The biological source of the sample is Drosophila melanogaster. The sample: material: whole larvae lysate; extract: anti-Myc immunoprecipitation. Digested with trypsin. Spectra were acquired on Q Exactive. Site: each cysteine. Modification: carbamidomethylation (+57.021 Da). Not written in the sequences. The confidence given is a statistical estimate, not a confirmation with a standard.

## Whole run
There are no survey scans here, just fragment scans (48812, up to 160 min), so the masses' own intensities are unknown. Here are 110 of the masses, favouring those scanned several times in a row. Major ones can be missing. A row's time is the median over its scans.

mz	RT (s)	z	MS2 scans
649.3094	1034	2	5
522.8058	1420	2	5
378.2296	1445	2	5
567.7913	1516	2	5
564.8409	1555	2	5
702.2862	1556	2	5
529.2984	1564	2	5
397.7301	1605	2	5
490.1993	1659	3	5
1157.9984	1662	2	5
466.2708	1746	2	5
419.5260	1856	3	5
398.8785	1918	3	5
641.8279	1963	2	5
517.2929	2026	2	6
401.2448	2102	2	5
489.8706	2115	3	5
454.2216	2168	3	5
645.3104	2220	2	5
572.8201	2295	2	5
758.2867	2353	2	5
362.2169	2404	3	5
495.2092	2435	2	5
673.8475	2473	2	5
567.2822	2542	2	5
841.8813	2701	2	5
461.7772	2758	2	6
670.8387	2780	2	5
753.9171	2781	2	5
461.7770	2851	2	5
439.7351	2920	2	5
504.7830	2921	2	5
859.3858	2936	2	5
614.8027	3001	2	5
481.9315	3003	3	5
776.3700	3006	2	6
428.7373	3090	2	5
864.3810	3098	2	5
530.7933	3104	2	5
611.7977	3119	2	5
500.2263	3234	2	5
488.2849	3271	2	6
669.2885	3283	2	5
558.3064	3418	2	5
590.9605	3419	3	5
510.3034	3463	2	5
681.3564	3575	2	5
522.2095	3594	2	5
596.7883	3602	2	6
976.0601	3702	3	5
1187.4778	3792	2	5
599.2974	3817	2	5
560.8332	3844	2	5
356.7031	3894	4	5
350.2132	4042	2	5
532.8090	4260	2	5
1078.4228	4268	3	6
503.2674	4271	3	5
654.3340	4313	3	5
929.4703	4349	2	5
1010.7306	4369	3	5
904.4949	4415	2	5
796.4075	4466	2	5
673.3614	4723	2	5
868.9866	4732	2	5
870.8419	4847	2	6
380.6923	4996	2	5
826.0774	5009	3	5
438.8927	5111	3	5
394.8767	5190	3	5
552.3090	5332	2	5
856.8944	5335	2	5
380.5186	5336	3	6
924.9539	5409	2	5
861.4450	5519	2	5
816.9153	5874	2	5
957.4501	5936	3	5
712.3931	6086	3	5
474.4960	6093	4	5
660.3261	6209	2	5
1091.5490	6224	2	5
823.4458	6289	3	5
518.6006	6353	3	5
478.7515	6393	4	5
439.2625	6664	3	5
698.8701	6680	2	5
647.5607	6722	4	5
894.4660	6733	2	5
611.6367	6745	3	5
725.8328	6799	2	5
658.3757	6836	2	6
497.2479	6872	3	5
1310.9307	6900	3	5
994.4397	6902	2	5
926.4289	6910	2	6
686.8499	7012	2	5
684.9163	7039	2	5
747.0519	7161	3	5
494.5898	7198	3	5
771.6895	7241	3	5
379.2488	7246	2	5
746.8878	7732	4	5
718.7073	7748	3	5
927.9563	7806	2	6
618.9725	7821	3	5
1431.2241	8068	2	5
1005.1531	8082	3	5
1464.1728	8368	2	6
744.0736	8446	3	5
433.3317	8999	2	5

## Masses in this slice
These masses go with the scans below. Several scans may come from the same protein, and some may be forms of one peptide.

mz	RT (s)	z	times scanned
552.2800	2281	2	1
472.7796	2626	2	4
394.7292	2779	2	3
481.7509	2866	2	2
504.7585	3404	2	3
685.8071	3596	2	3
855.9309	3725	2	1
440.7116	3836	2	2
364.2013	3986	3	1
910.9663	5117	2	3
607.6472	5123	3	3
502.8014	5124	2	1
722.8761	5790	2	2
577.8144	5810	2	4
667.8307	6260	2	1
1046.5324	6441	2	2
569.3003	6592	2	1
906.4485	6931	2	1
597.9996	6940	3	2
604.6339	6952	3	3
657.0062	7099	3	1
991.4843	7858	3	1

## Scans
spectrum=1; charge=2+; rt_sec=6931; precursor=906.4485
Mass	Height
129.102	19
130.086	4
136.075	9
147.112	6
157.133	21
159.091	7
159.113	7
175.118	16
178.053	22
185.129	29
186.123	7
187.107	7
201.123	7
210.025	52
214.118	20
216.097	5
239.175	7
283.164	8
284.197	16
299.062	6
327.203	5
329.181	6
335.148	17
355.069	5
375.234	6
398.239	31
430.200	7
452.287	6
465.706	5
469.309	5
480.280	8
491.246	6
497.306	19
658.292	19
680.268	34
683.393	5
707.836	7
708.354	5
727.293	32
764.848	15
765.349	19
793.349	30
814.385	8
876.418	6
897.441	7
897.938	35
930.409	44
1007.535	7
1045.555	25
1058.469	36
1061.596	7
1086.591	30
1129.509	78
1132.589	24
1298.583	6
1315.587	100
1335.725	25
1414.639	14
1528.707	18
ID: ALVNVWAQHLSEECR
Estimated confidence: very high, 99%
From: Large ribosomal subunit protein uL3 (RpL3, O16797)
Fragment assignments: 175.118 [y1], 335.148 [y2], 680.268 [y5], 793.349 [y6], 930.409 [y7], 465.706 [y7++], 1058.469 [y8], 1129.509 [y9], 1315.587 [y10], 658.292 [y10++], 1414.639 [y11], 707.836 [y11++], 1528.707 [y12], 764.848 [y12++], 814.385 [y13++], 185.129 [b2], 284.197 [b3], 398.239 [b4], 497.306 [b5], 683.393 [b6], 1298.583 [y10-NH3], 480.280 [b5-NH3], 157.133 [a2], 469.309 [a5], 897.441 [p-H2O++], 897.938 [p-NH3++], 186.123 [int. VN-CO], 201.123 [int. LS], 214.118 [int. VN], 327.203 [int. LVN], 159.091 [immonium W], 765.349 [y12++ 13C]

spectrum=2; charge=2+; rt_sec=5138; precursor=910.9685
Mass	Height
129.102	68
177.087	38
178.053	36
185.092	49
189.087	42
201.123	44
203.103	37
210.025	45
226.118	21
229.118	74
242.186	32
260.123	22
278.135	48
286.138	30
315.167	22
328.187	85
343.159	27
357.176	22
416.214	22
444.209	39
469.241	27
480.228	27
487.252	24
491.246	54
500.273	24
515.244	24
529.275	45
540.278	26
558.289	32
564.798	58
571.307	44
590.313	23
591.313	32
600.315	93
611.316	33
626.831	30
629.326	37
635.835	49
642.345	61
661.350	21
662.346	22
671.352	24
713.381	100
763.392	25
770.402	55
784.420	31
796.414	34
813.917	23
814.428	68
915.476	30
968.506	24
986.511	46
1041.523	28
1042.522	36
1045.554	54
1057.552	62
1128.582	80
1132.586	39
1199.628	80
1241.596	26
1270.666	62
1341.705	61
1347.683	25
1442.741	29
ID: LKEEAAATTAAAAAATTTSA
Estimated confidence: very high, 99%
From: Large ribosomal subunit protein uL3 (RpL3, O16797)
Fragment assignments: 177.087 [y2], 278.135 [y3], 480.228 [y5], 242.186 [b2], 500.273 [b4], 571.307 [b5], 642.345 [b6], 713.381 [b7], 814.428 [b8], 915.476 [b9], 986.511 [b10], 1057.552 [b11], 529.275 [b11++], 1128.582 [b12], 564.798 [b12++], 1199.628 [b13], 600.315 [b13++], 1270.666 [b14], 635.835 [b14++], 1341.705 [b15], 671.352 [b15++], 1442.741 [b16], 260.123 [y3-H2O], 796.414 [b8-H2O], 968.506 [b10-H2O], 591.313 [b13-H2O++], 626.831 [b14-H2O++], 662.346 [b15-H2O++], 763.392 [b17-H2O++], 813.917 [b18-H2O++], 185.092 [int. TT-H2O], 189.087 [int. TS], 203.103 [int. TT], 315.167 [int. AAAT], 343.159 [int. EAAA]

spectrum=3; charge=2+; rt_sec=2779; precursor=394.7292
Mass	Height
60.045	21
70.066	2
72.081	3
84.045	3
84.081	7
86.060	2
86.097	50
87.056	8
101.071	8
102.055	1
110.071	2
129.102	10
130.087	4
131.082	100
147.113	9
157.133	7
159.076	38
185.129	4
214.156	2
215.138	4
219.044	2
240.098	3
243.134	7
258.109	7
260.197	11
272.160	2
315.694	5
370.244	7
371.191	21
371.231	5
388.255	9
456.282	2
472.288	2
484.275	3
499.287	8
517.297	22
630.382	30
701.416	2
ID: SALEQIK
Estimated confidence: very high, 99%
From: Large ribosomal subunit protein uL3 (RpL3, O16797)
Fragment assignments: 147.113 [y1], 260.197 [y2], 388.255 [y3], 517.297 [y4], 630.382 [y5], 315.694 [y5++], 701.416 [y6], 159.076 [b2], 272.160 [b3], 129.102 [y1-H2O], 130.087 [y1-NH3], 370.244 [y3-H2O], 371.231 [y3-NH3], 499.287 [y4-H2O], 60.045 [a1], 131.082 [a2], 157.133 [int. AL-CO], 185.129 [int. AL], 215.138 [int. LE-CO], 240.098 [int. EQ-H2O], 243.134 [int. LE], 258.109 [int. EQ], 371.191 [int. LEQ], 484.275 [int. LEQI], 84.045 [immonium E-H2O], 84.081 [immonium K-NH3], 86.097 [immonium L/I], 101.071 [immonium Q], 102.055 [immonium E]

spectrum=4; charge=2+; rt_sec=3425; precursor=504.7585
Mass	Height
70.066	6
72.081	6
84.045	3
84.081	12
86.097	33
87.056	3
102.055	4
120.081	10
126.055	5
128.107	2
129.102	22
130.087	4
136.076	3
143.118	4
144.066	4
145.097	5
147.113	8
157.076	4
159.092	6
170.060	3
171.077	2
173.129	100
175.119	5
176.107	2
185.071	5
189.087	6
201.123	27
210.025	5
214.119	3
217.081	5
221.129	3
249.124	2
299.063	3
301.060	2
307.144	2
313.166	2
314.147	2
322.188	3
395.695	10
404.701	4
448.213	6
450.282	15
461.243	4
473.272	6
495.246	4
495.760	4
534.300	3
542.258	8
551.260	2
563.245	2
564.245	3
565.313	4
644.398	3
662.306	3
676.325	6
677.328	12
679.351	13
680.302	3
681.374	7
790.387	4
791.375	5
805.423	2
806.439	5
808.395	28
ID: SIENDFRK
Estimated confidence: very high, 99%
From: Large ribosomal subunit protein uL3 (RpL3, O16797)
Fragment assignments: 147.113 [y1], 450.282 [y3], 565.313 [y4], 679.351 [y5], 808.395 [y6], 404.701 [y6++], 461.243 [y7++], 201.123 [b2], 129.102 [y1-H2O], 130.087 [y1-NH3], 790.387 [y6-H2O], 791.375 [y6-NH3], 395.695 [y6-H2O++], 173.129 [a2], 84.045 [immonium E-H2O], 84.081 [immonium K-NH3], 86.097 [immonium L/I], 87.056 [immonium N], 102.055 [immonium E], 120.081 [immonium F]

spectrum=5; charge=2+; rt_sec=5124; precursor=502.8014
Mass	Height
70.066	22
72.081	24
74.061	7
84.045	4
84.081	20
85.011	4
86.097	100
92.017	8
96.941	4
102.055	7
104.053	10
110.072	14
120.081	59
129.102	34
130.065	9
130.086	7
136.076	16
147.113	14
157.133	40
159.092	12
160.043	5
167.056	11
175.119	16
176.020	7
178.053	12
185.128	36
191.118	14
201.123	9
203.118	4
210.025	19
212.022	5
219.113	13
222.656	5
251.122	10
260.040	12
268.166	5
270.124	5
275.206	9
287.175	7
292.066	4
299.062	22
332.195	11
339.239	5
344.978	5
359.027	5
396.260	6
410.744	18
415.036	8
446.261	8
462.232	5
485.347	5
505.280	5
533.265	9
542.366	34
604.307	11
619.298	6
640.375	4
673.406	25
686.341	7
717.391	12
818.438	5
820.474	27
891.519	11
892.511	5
ID: LAFMGPLKK
Estimated confidence: very high, 99%
From: Large ribosomal subunit protein uL3 (RpL3, O16797)
Fragment assignments: 147.113 [y1], 275.206 [y2], 485.347 [y4], 542.366 [y5], 673.406 [y6], 820.474 [y7], 410.744 [y7++], 891.519 [y8], 446.261 [y8++], 185.128 [b2], 332.195 [b3], 129.102 [y1-H2O], 130.086 [y1-NH3], 157.133 [a2], 191.118 [int. AF-CO], 219.113 [int. AF], 268.166 [int. GPL], 339.239 [int. PLK], 396.260 [int. GPLK], 70.066 [immonium P], 84.081 [immonium K-NH3], 86.097 [immonium L/I], 104.053 [immonium M], 120.081 [immonium F]

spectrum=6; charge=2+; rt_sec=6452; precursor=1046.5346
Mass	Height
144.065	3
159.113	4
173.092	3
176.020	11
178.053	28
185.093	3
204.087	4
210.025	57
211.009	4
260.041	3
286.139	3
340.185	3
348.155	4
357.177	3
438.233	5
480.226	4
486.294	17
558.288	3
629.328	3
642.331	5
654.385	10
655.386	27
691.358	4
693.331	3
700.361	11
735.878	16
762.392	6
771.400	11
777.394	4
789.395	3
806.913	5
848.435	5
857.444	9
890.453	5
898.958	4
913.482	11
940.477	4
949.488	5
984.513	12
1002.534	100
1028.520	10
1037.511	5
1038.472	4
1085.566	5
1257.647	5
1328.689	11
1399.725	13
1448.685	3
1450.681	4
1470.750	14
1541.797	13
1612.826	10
Compared with scan 2, this peptide measures about 271.13 Da heavier. Recurring here: that scan's y5. Shifted by that mass: that scan's b4 to 771.400 (b6 here), b6 to 913.482 (b8 here), b7 to 984.513 (b9 here), b8 to 1085.566 (b10 here), b10 to 1257.647 (b12 here).
ID: DRLKEEAAATTAAAAAATTTSA
Estimated confidence: very high, 99%
From: Large ribosomal subunit protein uL3 (RpL3, O16797)
Fragment assignments: 480.226 [y5], 693.331 [y8], 1450.681 [y17], 771.400 [b6], 913.482 [b8], 984.513 [b9], 1085.566 [b10], 1257.647 [b12], 629.328 [b12++], 1328.689 [b13], 1399.725 [b14], 700.361 [b14++], 1470.750 [b15], 735.878 [b15++], 1541.797 [b16], 1612.826 [b17], 806.913 [b17++], 857.444 [b18++], 691.358 [b14-H2O++], 762.392 [b16-H2O++], 848.435 [b18-H2O++], 898.958 [b19-H2O++], 949.488 [b20-H2O++], 1037.511 [p-H2O++]

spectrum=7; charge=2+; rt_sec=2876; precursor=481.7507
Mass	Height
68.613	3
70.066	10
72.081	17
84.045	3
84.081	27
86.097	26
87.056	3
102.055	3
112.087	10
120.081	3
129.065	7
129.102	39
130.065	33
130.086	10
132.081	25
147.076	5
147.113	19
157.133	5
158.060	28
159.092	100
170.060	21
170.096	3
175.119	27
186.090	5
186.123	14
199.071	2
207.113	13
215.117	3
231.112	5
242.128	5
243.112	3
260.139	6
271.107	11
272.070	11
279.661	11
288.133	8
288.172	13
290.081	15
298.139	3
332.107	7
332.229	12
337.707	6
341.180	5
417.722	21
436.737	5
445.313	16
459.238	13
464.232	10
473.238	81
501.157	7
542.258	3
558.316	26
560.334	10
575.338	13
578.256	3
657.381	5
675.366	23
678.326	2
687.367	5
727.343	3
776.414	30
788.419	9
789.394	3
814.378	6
ID: WTDDLGKK
Estimated confidence: very high, 99%
From: Large ribosomal subunit protein uL3 (RpL3, O16797)
Fragment assignments: 147.113 [y1], 332.229 [y3], 445.313 [y4], 560.334 [y5], 675.366 [y6], 776.414 [y7], 288.133 [b2], 129.102 [y1-H2O], 130.086 [y1-NH3], 260.139 [a2], 473.238 [p-NH3++], 332.107 [int. TDD], 84.081 [immonium K-NH3], 86.097 [immonium L/I], 159.092 [immonium W]

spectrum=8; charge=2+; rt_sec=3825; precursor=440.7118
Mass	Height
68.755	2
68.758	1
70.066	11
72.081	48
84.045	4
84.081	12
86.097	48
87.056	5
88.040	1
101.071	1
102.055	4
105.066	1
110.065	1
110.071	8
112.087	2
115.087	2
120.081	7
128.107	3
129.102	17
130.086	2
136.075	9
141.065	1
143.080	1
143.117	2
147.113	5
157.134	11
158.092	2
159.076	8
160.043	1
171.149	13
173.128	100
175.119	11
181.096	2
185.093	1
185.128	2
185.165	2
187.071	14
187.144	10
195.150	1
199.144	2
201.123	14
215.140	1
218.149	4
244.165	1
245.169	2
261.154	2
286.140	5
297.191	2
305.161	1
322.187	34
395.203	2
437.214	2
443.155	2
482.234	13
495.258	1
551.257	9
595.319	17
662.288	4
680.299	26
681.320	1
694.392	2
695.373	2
Relative to scan 4, the neutral mass is about 128.09 Da lighter. The peaks in common include scan 4's b2. Shifted by that mass: that scan's y3 to 322.187 (y2 here), y4 to 437.214 (y3 here), y5 to 551.257 (y4 here), y6 to 680.299 (y5 here).
ID: SIENDFR
Estimated confidence: very high, 98%
From: Large ribosomal subunit protein uL3 (RpL3, O16797)
Fragment assignments: 175.119 [y1], 322.187 [y2], 437.214 [y3], 551.257 [y4], 680.299 [y5], 201.123 [b2], 158.092 [y1-NH3], 305.161 [y2-NH3], 662.288 [y5-H2O], 173.128 [a2], 84.045 [immonium E-H2O], 86.097 [immonium L/I], 87.056 [immonium N], 88.040 [immonium D], 102.055 [immonium E], 112.087 [immonium R-NH3], 120.081 [immonium F]

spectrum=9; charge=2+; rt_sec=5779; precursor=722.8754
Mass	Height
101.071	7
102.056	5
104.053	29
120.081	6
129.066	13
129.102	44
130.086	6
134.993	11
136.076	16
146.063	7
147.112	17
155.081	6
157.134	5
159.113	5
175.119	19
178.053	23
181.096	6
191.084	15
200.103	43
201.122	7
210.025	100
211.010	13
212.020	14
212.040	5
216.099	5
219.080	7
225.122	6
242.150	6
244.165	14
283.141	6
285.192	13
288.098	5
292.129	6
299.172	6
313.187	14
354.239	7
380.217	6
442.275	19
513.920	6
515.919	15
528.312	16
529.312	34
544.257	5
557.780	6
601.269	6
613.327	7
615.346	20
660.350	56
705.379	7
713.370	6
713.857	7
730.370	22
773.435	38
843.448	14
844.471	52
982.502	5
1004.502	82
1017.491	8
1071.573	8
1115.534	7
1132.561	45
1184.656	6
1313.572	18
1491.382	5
ID: GAALQCAIMSPAVR
Estimated confidence: very high, 99%
From: Hsc70Cb, isoform G (Hsp110, M9MSL3)
Fragment assignments: 175.119 [y1], 442.275 [y4], 529.312 [y5], 660.350 [y6], 773.435 [y7], 844.471 [y8], 1004.502 [y9], 1132.561 [y10], 129.066 [b2], 200.103 [b3], 313.187 [b4], 1115.534 [y10-NH3], 557.780 [y10-H2O++], 101.071 [a2], 285.192 [a4], 191.084 [int. MS-CO], 219.080 [int. MS], 242.150 [int. LQ], 104.053 [immonium M]

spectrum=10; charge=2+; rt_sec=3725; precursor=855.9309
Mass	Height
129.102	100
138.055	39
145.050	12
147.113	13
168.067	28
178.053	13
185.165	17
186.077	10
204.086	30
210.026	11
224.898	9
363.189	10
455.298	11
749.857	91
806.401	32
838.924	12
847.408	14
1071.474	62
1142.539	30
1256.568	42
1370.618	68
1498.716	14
ID: VIKNNASTEYDLTDK
Estimated confidence: very high, 99%
From: Large ribosomal subunit protein uL3 (RpL3, O16797)
Fragment assignments: 147.113 [y1], 363.189 [y3], 1071.474 [y9], 1142.539 [y10], 1256.568 [y11], 1370.618 [y12], 1498.716 [y13], 749.857 [y13++], 806.401 [y14++], 455.298 [b4], 129.102 [y1-H2O], 185.165 [a2]

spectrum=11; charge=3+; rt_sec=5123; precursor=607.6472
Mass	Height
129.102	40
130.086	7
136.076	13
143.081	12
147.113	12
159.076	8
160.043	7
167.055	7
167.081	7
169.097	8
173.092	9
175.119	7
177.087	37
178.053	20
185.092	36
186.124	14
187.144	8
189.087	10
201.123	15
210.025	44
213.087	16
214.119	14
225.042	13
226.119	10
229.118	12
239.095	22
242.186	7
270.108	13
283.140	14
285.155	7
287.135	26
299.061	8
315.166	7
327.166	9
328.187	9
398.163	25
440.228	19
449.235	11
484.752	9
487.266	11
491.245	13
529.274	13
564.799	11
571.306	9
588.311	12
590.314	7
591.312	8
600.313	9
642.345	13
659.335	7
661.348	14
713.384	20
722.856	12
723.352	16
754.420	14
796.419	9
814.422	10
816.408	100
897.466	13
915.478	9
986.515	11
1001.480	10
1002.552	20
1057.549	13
The same neutral mass as scan 2, at another charge and at about the same time. The peaks in common include scan 2's b8, b9, b10, b11, b11++, b12++, b13++ and y2.
ID: LKEEAAATTAAAAAATTTSA
Estimated confidence: very high, 99%
From: Large ribosomal subunit protein uL3 (RpL3, O16797)
Fragment assignments: 177.087 [y2], 242.186 [b2], 571.306 [b5], 642.345 [b6], 713.384 [b7], 814.422 [b8], 915.478 [b9], 986.515 [b10], 1057.549 [b11], 529.274 [b11++], 564.799 [b12++], 600.313 [b13++], 159.076 [y2-H2O], 796.419 [b8-H2O], 897.466 [b9-H2O], 449.235 [b9-H2O++], 484.752 [b10-H2O++], 591.312 [b13-H2O++], 214.119 [int. AAA], 285.155 [int. AAAA], 315.166 [int. AAAT]

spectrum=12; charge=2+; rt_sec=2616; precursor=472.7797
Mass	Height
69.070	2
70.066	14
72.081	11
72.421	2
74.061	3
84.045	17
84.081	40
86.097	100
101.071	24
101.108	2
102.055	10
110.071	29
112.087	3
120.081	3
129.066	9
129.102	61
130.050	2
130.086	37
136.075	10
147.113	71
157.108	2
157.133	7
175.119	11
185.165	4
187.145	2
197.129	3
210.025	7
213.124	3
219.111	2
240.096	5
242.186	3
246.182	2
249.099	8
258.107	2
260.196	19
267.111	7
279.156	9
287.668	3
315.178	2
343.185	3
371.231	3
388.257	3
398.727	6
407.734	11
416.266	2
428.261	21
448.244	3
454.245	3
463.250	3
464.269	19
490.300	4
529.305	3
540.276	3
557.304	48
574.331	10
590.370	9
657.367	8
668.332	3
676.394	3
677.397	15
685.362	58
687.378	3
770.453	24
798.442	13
Relative to scan 3, the neutral mass is about 156.10 Da heavier. The peaks in common include scan 3's y1, y2 and y3. Moved by the same mass: scan 3's b2 to 315.178 (b3 here), b3 to 428.261 (b4 here).
ID: RSALEQIK
Estimated confidence: very high, 98%
From: Large ribosomal subunit protein uL3 (RpL3, O16797)
Fragment assignments: 147.113 [y1], 260.196 [y2], 388.257 [y3], 315.178 [b3], 428.261 [b4], 557.304 [b5], 279.156 [b5++], 685.362 [b6], 343.185 [b6++], 798.442 [b7], 129.102 [y1-H2O], 130.086 [y1-NH3], 242.186 [y2-H2O], 371.231 [y3-NH3], 540.276 [b5-NH3], 668.332 [b6-NH3], 657.367 [a6], 770.453 [a7], 464.269 [p-NH3++], 240.096 [int. EQ-H2O], 258.107 [int. EQ], 84.045 [immonium E-H2O], 84.081 [immonium K-NH3], 86.097 [immonium L/I], 101.071 [immonium Q], 101.108 [immonium K], 102.055 [immonium E], 112.087 [immonium R-NH3]

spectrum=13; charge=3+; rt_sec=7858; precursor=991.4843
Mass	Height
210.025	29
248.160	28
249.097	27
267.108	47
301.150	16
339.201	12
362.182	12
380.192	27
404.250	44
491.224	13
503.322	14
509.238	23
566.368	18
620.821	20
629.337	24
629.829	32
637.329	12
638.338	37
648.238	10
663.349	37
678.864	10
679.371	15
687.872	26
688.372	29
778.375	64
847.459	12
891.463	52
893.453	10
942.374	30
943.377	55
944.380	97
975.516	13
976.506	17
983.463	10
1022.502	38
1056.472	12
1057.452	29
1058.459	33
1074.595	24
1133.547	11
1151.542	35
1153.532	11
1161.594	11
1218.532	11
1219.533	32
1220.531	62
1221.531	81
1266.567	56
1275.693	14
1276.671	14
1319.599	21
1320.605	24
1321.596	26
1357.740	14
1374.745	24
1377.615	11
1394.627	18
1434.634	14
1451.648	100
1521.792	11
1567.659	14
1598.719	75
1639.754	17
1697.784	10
ID: EHLEKPIQVSNVFGQDEMIDCVGVTK
Estimated confidence: very high, 99%
From: Large ribosomal subunit protein uL3 (RpL3, O16797)
Fragment assignments: 248.160 [y2], 404.250 [y4], 503.322 [y5], 663.349 [y6], 778.375 [y7], 891.463 [y8], 1022.502 [y9], 1151.542 [y10], 1266.567 [y11], 1394.627 [y12], 1451.648 [y13], 1598.719 [y14], 1697.784 [y15], 267.108 [b2], 380.192 [b3], 509.238 [b4], 637.329 [b5], 847.459 [b7], 975.516 [b8], 1074.595 [b9], 638.338 [b11++], 1374.745 [b12], 687.872 [b12++], 1521.792 [b13], 1377.615 [y12-NH3], 1434.634 [y13-NH3], 249.097 [b2-H2O], 362.182 [b3-H2O], 491.224 [b4-H2O], 629.337 [b11-H2O++], 629.829 [b11-NH3++], 678.864 [b12-H2O++], 301.150 [int. VSN], 339.201 [int. PIQ], 679.371 [b12-H2O++ 13C], 688.372 [b12++ 13C]

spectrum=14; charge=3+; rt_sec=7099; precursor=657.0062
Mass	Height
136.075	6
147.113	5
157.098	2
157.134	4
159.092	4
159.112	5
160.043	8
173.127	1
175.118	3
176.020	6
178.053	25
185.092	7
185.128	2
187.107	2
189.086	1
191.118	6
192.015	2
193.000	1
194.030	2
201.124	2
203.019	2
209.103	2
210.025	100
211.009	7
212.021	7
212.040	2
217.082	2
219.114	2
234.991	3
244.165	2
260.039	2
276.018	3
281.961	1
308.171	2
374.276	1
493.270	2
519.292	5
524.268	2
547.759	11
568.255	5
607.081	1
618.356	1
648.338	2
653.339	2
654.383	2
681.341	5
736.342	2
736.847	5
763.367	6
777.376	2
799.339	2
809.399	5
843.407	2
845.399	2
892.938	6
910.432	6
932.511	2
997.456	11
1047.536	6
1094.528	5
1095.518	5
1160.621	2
ID: AHVMEIQLN(deam)GGSIEDKVK
Estimated confidence: very high, 98%
From: Large ribosomal subunit protein uL3 (RpL3, O16797)
Fragment assignments: 147.113 [y1], 374.276 [y3], 618.356 [y5], 932.511 [y9], 1047.536 [y10], 524.268 [y10++], 1160.621 [y11], 209.103 [b2], 308.171 [b3], 568.255 [b5], 681.341 [b6], 809.399 [b7], 1094.528 [b10], 547.759 [b10++], 653.339 [a6]

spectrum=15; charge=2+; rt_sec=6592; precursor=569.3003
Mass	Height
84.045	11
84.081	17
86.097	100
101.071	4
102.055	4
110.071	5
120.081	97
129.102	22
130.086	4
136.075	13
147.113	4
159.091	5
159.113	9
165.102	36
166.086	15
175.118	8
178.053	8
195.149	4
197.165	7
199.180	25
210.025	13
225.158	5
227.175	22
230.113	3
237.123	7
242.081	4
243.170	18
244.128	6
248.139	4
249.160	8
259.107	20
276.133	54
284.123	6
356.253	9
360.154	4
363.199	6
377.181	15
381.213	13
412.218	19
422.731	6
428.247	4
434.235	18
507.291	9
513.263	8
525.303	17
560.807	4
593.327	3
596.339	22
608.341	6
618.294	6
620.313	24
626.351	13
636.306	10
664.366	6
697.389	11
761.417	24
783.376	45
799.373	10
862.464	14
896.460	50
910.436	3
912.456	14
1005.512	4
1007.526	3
ID: FQTPADKLAF
Estimated confidence: very high, 99%
From: Large ribosomal subunit protein uL3 (RpL3, O16797)
Fragment assignments: 166.086 [y1], 237.123 [y2], 593.327 [y5], 664.366 [y6], 761.417 [y7], 381.213 [y7++], 862.464 [y8], 276.133 [b2], 377.181 [b3], 422.731 [y8-H2O++], 259.107 [b2-NH3], 360.154 [b3-NH3], 248.139 [a2], 284.123 [int. PAD], 412.218 [int. PADK], 428.247 [int. ADKL], 525.303 [int. PADKL], 596.339 [int. PADKLA], 84.045 [immonium Q-NH3], 84.081 [immonium K-NH3], 86.097 [immonium L/I], 101.071 [immonium Q], 120.081 [immonium F]

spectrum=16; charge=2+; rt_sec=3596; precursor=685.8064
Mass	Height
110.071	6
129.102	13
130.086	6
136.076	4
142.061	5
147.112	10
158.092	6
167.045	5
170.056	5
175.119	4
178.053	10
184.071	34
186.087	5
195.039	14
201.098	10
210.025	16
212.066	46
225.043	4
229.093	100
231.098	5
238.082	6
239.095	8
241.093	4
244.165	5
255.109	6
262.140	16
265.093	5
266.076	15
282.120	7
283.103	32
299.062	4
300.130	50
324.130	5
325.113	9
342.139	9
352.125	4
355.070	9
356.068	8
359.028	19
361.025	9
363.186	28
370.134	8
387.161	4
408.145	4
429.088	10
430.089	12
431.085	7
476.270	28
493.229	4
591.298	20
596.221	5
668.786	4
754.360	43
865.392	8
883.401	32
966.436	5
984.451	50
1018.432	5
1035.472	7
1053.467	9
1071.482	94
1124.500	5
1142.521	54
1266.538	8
Against scan 10, this peptide measures about 340.25 Da lighter. Shared peaks include that scan's y1, y3, y9 and y10.
ID: NNASTEYDLTDK
Estimated confidence: very high, 99%
From: Large ribosomal subunit protein uL3 (RpL3, O16797)
Fragment assignments: 147.112 [y1], 262.140 [y2], 363.186 [y3], 476.270 [y4], 591.298 [y5], 754.360 [y6], 883.401 [y7], 984.451 [y8], 1071.482 [y9], 1142.521 [y10], 229.093 [b2], 300.130 [b3], 387.161 [b4], 129.102 [y1-H2O], 130.086 [y1-NH3], 865.392 [y7-H2O], 966.436 [y8-H2O], 1053.467 [y9-H2O], 1124.500 [y10-H2O], 212.066 [b2-NH3], 282.120 [b3-H2O], 283.103 [b3-NH3], 370.134 [b4-NH3], 201.098 [a2], 158.092 [int. NA-CO], 186.087 [int. NA], 231.098 [int. TE], 493.229 [int. YDLT], 136.076 [immonium Y]

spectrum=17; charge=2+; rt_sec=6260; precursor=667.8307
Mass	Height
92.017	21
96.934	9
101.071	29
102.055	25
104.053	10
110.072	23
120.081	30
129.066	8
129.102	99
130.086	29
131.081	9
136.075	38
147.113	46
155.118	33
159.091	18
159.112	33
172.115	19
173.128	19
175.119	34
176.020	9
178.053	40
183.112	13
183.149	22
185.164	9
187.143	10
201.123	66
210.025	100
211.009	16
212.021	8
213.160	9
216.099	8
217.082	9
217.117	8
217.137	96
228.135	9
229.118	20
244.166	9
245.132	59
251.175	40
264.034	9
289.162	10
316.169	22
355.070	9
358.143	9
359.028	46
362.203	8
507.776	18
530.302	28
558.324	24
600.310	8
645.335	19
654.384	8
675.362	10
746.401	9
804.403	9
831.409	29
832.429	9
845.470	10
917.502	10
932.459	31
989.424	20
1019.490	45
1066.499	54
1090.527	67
ID: MLASTWDQIGGR
Estimated confidence: very high, 99%
From: Hsc70Cb, isoform G (Hsp110, M9MSL3)
Fragment assignments: 175.119 [y1], 289.162 [y3], 530.302 [y5], 645.335 [y6], 831.409 [y7], 932.459 [y8], 1019.490 [y9], 1090.527 [y10], 245.132 [b2], 316.169 [b3], 217.137 [a2], 228.135 [int. IGG], 101.071 [immonium Q], 104.053 [immonium M], 159.091 [immonium W]

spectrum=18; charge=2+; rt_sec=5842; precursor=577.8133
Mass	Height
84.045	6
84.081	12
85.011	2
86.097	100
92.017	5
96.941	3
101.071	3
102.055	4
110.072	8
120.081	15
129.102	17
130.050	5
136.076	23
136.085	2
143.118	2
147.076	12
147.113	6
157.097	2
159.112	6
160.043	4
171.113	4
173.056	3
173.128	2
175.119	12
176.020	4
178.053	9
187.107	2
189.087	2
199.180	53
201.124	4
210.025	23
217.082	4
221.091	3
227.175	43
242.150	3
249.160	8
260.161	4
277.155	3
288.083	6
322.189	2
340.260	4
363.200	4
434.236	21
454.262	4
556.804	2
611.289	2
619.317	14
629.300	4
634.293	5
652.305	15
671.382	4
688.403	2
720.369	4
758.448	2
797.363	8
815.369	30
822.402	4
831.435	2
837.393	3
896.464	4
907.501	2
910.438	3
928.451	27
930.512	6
ID: unknown

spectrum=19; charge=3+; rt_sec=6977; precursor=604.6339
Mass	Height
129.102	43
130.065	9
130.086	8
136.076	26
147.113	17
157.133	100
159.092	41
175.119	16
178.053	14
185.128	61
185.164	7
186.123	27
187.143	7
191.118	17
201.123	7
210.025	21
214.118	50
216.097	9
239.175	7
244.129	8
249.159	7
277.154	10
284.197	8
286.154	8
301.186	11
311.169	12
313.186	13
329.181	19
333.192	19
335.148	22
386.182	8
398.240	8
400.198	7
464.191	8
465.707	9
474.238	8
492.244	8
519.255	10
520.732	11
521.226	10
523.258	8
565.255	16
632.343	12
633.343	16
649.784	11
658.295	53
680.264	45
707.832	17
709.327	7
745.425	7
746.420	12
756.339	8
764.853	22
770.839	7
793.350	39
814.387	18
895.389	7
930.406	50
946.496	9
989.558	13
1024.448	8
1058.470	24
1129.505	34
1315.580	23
Same neutral mass as scan 1, at another charge. Shared peaks include that scan's y7++, y8, y9, y10, y10++, y11++, y12++ and y13++.
ID: ALVNVWAQHLSEECR
Estimated confidence: very high, 99%
From: Large ribosomal subunit protein uL3 (RpL3, O16797)
Fragment assignments: 175.119 [y1], 335.148 [y2], 464.191 [y3], 680.264 [y5], 793.350 [y6], 930.406 [y7], 465.707 [y7++], 1058.470 [y8], 1129.505 [y9], 565.255 [y9++], 1315.580 [y10], 658.295 [y10++], 707.832 [y11++], 764.853 [y12++], 814.387 [y13++], 185.128 [b2], 284.197 [b3], 398.240 [b4], 520.732 [y8-H2O++], 521.226 [y8-NH3++], 649.784 [y10-NH3++], 756.339 [y12-NH3++], 157.133 [a2], 186.123 [int. VN-CO], 201.123 [int. LS], 214.118 [int. VN], 286.154 [int. VW], 313.186 [int. VNV], 386.182 [int. WAQ], 400.198 [int. NVW], 159.092 [immonium W]

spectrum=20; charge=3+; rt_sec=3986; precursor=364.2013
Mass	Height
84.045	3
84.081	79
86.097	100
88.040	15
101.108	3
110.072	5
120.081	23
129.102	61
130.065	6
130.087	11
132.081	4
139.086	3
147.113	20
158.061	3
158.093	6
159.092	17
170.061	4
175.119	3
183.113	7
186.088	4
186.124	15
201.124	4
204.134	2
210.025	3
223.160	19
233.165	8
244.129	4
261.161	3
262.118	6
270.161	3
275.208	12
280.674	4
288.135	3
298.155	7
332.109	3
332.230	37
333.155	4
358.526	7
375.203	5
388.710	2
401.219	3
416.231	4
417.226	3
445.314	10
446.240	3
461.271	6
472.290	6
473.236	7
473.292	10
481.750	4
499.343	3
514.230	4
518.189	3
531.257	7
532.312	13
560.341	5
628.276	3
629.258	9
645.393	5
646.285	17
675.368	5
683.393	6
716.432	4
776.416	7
Compared with scan 7, the neutral mass is about 128.10 Da heavier. Shared peaks include that scan's y1, y3, y4, y5, y6 and y7. Shifted by that mass: scan 7's b2 to 416.231 (b3 here).
ID: KWTDDLGKK
Estimated confidence: very high, 99%
From: Large ribosomal subunit protein uL3 (RpL3, O16797)
Fragment assignments: 147.113 [y1], 275.208 [y2], 332.230 [y3], 445.314 [y4], 223.160 [y4++], 560.341 [y5], 280.674 [y5++], 675.368 [y6], 776.416 [y7], 388.710 [y7++], 481.750 [y8++], 158.093 [b2++], 416.231 [b3], 531.257 [b4], 646.285 [b5], 129.102 [y1-H2O], 130.087 [y1-NH3], 473.236 [y8-NH3++], 298.155 [b2-NH3], 514.230 [b4-NH3], 628.276 [b5-H2O], 629.258 [b5-NH3], 101.108 [a1], 358.526 [p-NH3+++], 186.124 [int. GK], 288.135 [int. WT], 332.109 [int. TDD], 518.189 [int. WTDD], 84.081 [immonium K-NH3], 86.097 [immonium L/I], 88.040 [immonium D], 159.092 [immonium W]

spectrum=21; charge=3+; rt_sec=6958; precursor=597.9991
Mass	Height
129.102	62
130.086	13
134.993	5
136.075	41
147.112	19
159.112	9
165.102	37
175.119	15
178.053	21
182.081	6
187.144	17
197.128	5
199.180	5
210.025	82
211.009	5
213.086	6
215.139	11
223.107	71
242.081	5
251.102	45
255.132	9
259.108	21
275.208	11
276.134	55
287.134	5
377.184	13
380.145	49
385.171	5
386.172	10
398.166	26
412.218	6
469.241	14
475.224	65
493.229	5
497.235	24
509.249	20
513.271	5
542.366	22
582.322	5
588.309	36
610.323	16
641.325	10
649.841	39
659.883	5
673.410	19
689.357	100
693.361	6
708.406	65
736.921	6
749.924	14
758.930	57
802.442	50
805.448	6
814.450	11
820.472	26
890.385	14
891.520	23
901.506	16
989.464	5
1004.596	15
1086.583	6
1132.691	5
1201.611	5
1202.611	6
Against scan 15, the neutral mass is about 654.39 Da heavier. Recurring here: scan 15's b2 and b3. Shifted by that mass, divided by the ion's charge: that scan's y1 to 820.472 (y7 here), y2 to 891.520 (y8 here), y7++ to 708.406 (y13++ here).
ID: FQTPADKLAFMGPLKK
Estimated confidence: very high, 99%
From: Large ribosomal subunit protein uL3 (RpL3, O16797)
Fragment assignments: 147.112 [y1], 275.208 [y2], 542.366 [y5], 673.410 [y6], 820.472 [y7], 891.520 [y8], 1004.596 [y9], 1132.691 [y10], 659.883 [y12++], 708.406 [y13++], 758.930 [y14++], 276.134 [b2], 377.184 [b3], 129.102 [y1-H2O], 130.086 [y1-NH3], 749.924 [y14-H2O++], 259.108 [b2-NH3], 385.171 [int. TPAD], 412.218 [int. PADK]

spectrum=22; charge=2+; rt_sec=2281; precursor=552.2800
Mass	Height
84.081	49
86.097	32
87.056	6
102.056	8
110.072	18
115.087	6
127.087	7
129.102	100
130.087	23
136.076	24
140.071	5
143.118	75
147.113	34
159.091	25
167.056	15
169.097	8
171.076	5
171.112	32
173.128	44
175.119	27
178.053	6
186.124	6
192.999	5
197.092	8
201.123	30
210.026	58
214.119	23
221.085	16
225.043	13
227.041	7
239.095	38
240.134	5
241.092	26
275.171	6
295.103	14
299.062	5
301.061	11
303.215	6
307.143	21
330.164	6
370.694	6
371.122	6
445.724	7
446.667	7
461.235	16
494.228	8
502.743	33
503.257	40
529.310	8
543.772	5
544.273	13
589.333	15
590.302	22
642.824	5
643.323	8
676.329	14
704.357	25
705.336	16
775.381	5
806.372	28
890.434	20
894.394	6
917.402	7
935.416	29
ID: VNWDKGEGAK
Estimated confidence: very high, 99%
From: Trehalose 6-phosphate phosphatase (Tppl, Q9VM18)
Fragment assignments: 147.113 [y1], 275.171 [y3], 461.235 [y5], 589.333 [y6], 704.357 [y7], 890.434 [y8], 445.724 [y8++], 502.743 [y9++], 214.119 [b2], 643.323 [b5], 129.102 [y1-H2O], 130.087 [y1-NH3], 201.123 [y2-NH3], 494.228 [y9-NH3++], 197.092 [b2-NH3], 186.124 [a2], 84.081 [immonium K-NH3], 87.056 [immonium N], 102.056 [immonium E], 159.091 [immonium W]

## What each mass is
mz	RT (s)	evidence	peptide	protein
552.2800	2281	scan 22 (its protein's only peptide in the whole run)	VNWDKGEGAK	Tppl (rests on one peptide)
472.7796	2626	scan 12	RSALEQIK	RpL3
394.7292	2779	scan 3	SALEQIK	RpL3
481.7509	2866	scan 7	WTDDLGKK	RpL3
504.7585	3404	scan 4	SIENDFRK	RpL3
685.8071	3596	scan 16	NNASTEYDLTDK	RpL3
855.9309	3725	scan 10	VIKNNASTEYDLTDK	RpL3
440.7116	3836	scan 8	SIENDFR	RpL3
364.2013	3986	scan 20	KWTDDLGKK	RpL3
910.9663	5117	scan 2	LKEEAAATTAAAAAATTTSA	RpL3
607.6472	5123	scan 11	LKEEAAATTAAAAAATTTSA	RpL3
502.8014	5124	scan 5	LAFMGPLKK	RpL3
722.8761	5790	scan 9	GAALQCAIMSPAVR	Hsp110
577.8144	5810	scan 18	no label	-
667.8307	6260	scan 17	MLASTWDQIGGR	Hsp110
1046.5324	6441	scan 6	DRLKEEAAATTAAAAAATTTSA	RpL3
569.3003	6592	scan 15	FQTPADKLAF	RpL3
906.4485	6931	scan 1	ALVNVWAQHLSEECR	RpL3
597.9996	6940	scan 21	FQTPADKLAFMGPLKK	RpL3
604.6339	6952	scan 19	ALVNVWAQHLSEECR	RpL3
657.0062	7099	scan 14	AHVMEIQLN(deam)GGSIEDKVK	RpL3
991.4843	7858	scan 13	EHLEKPIQVSNVFGQDEMIDCVGVTK	RpL3

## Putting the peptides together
- Scans 1, 2, 3, 4, 5, 6, 7, 8, 10, 11, 12, 13, 14, 15, 16, 19, 20 and 21: 16 peptides of Large ribosomal subunit protein uL3 (RpL3, O16797). These scans cover residues 101-115, 136-152, 178-195, 199-224, 298-312, 357-364 and 379-416 of its 416 residues.
- Scans 9 and 17: 2 peptides of Hsc70Cb, isoform G (Hsp110, M9MSL3). These scans cover residues 220-231 and 372-385 of its 836 residues.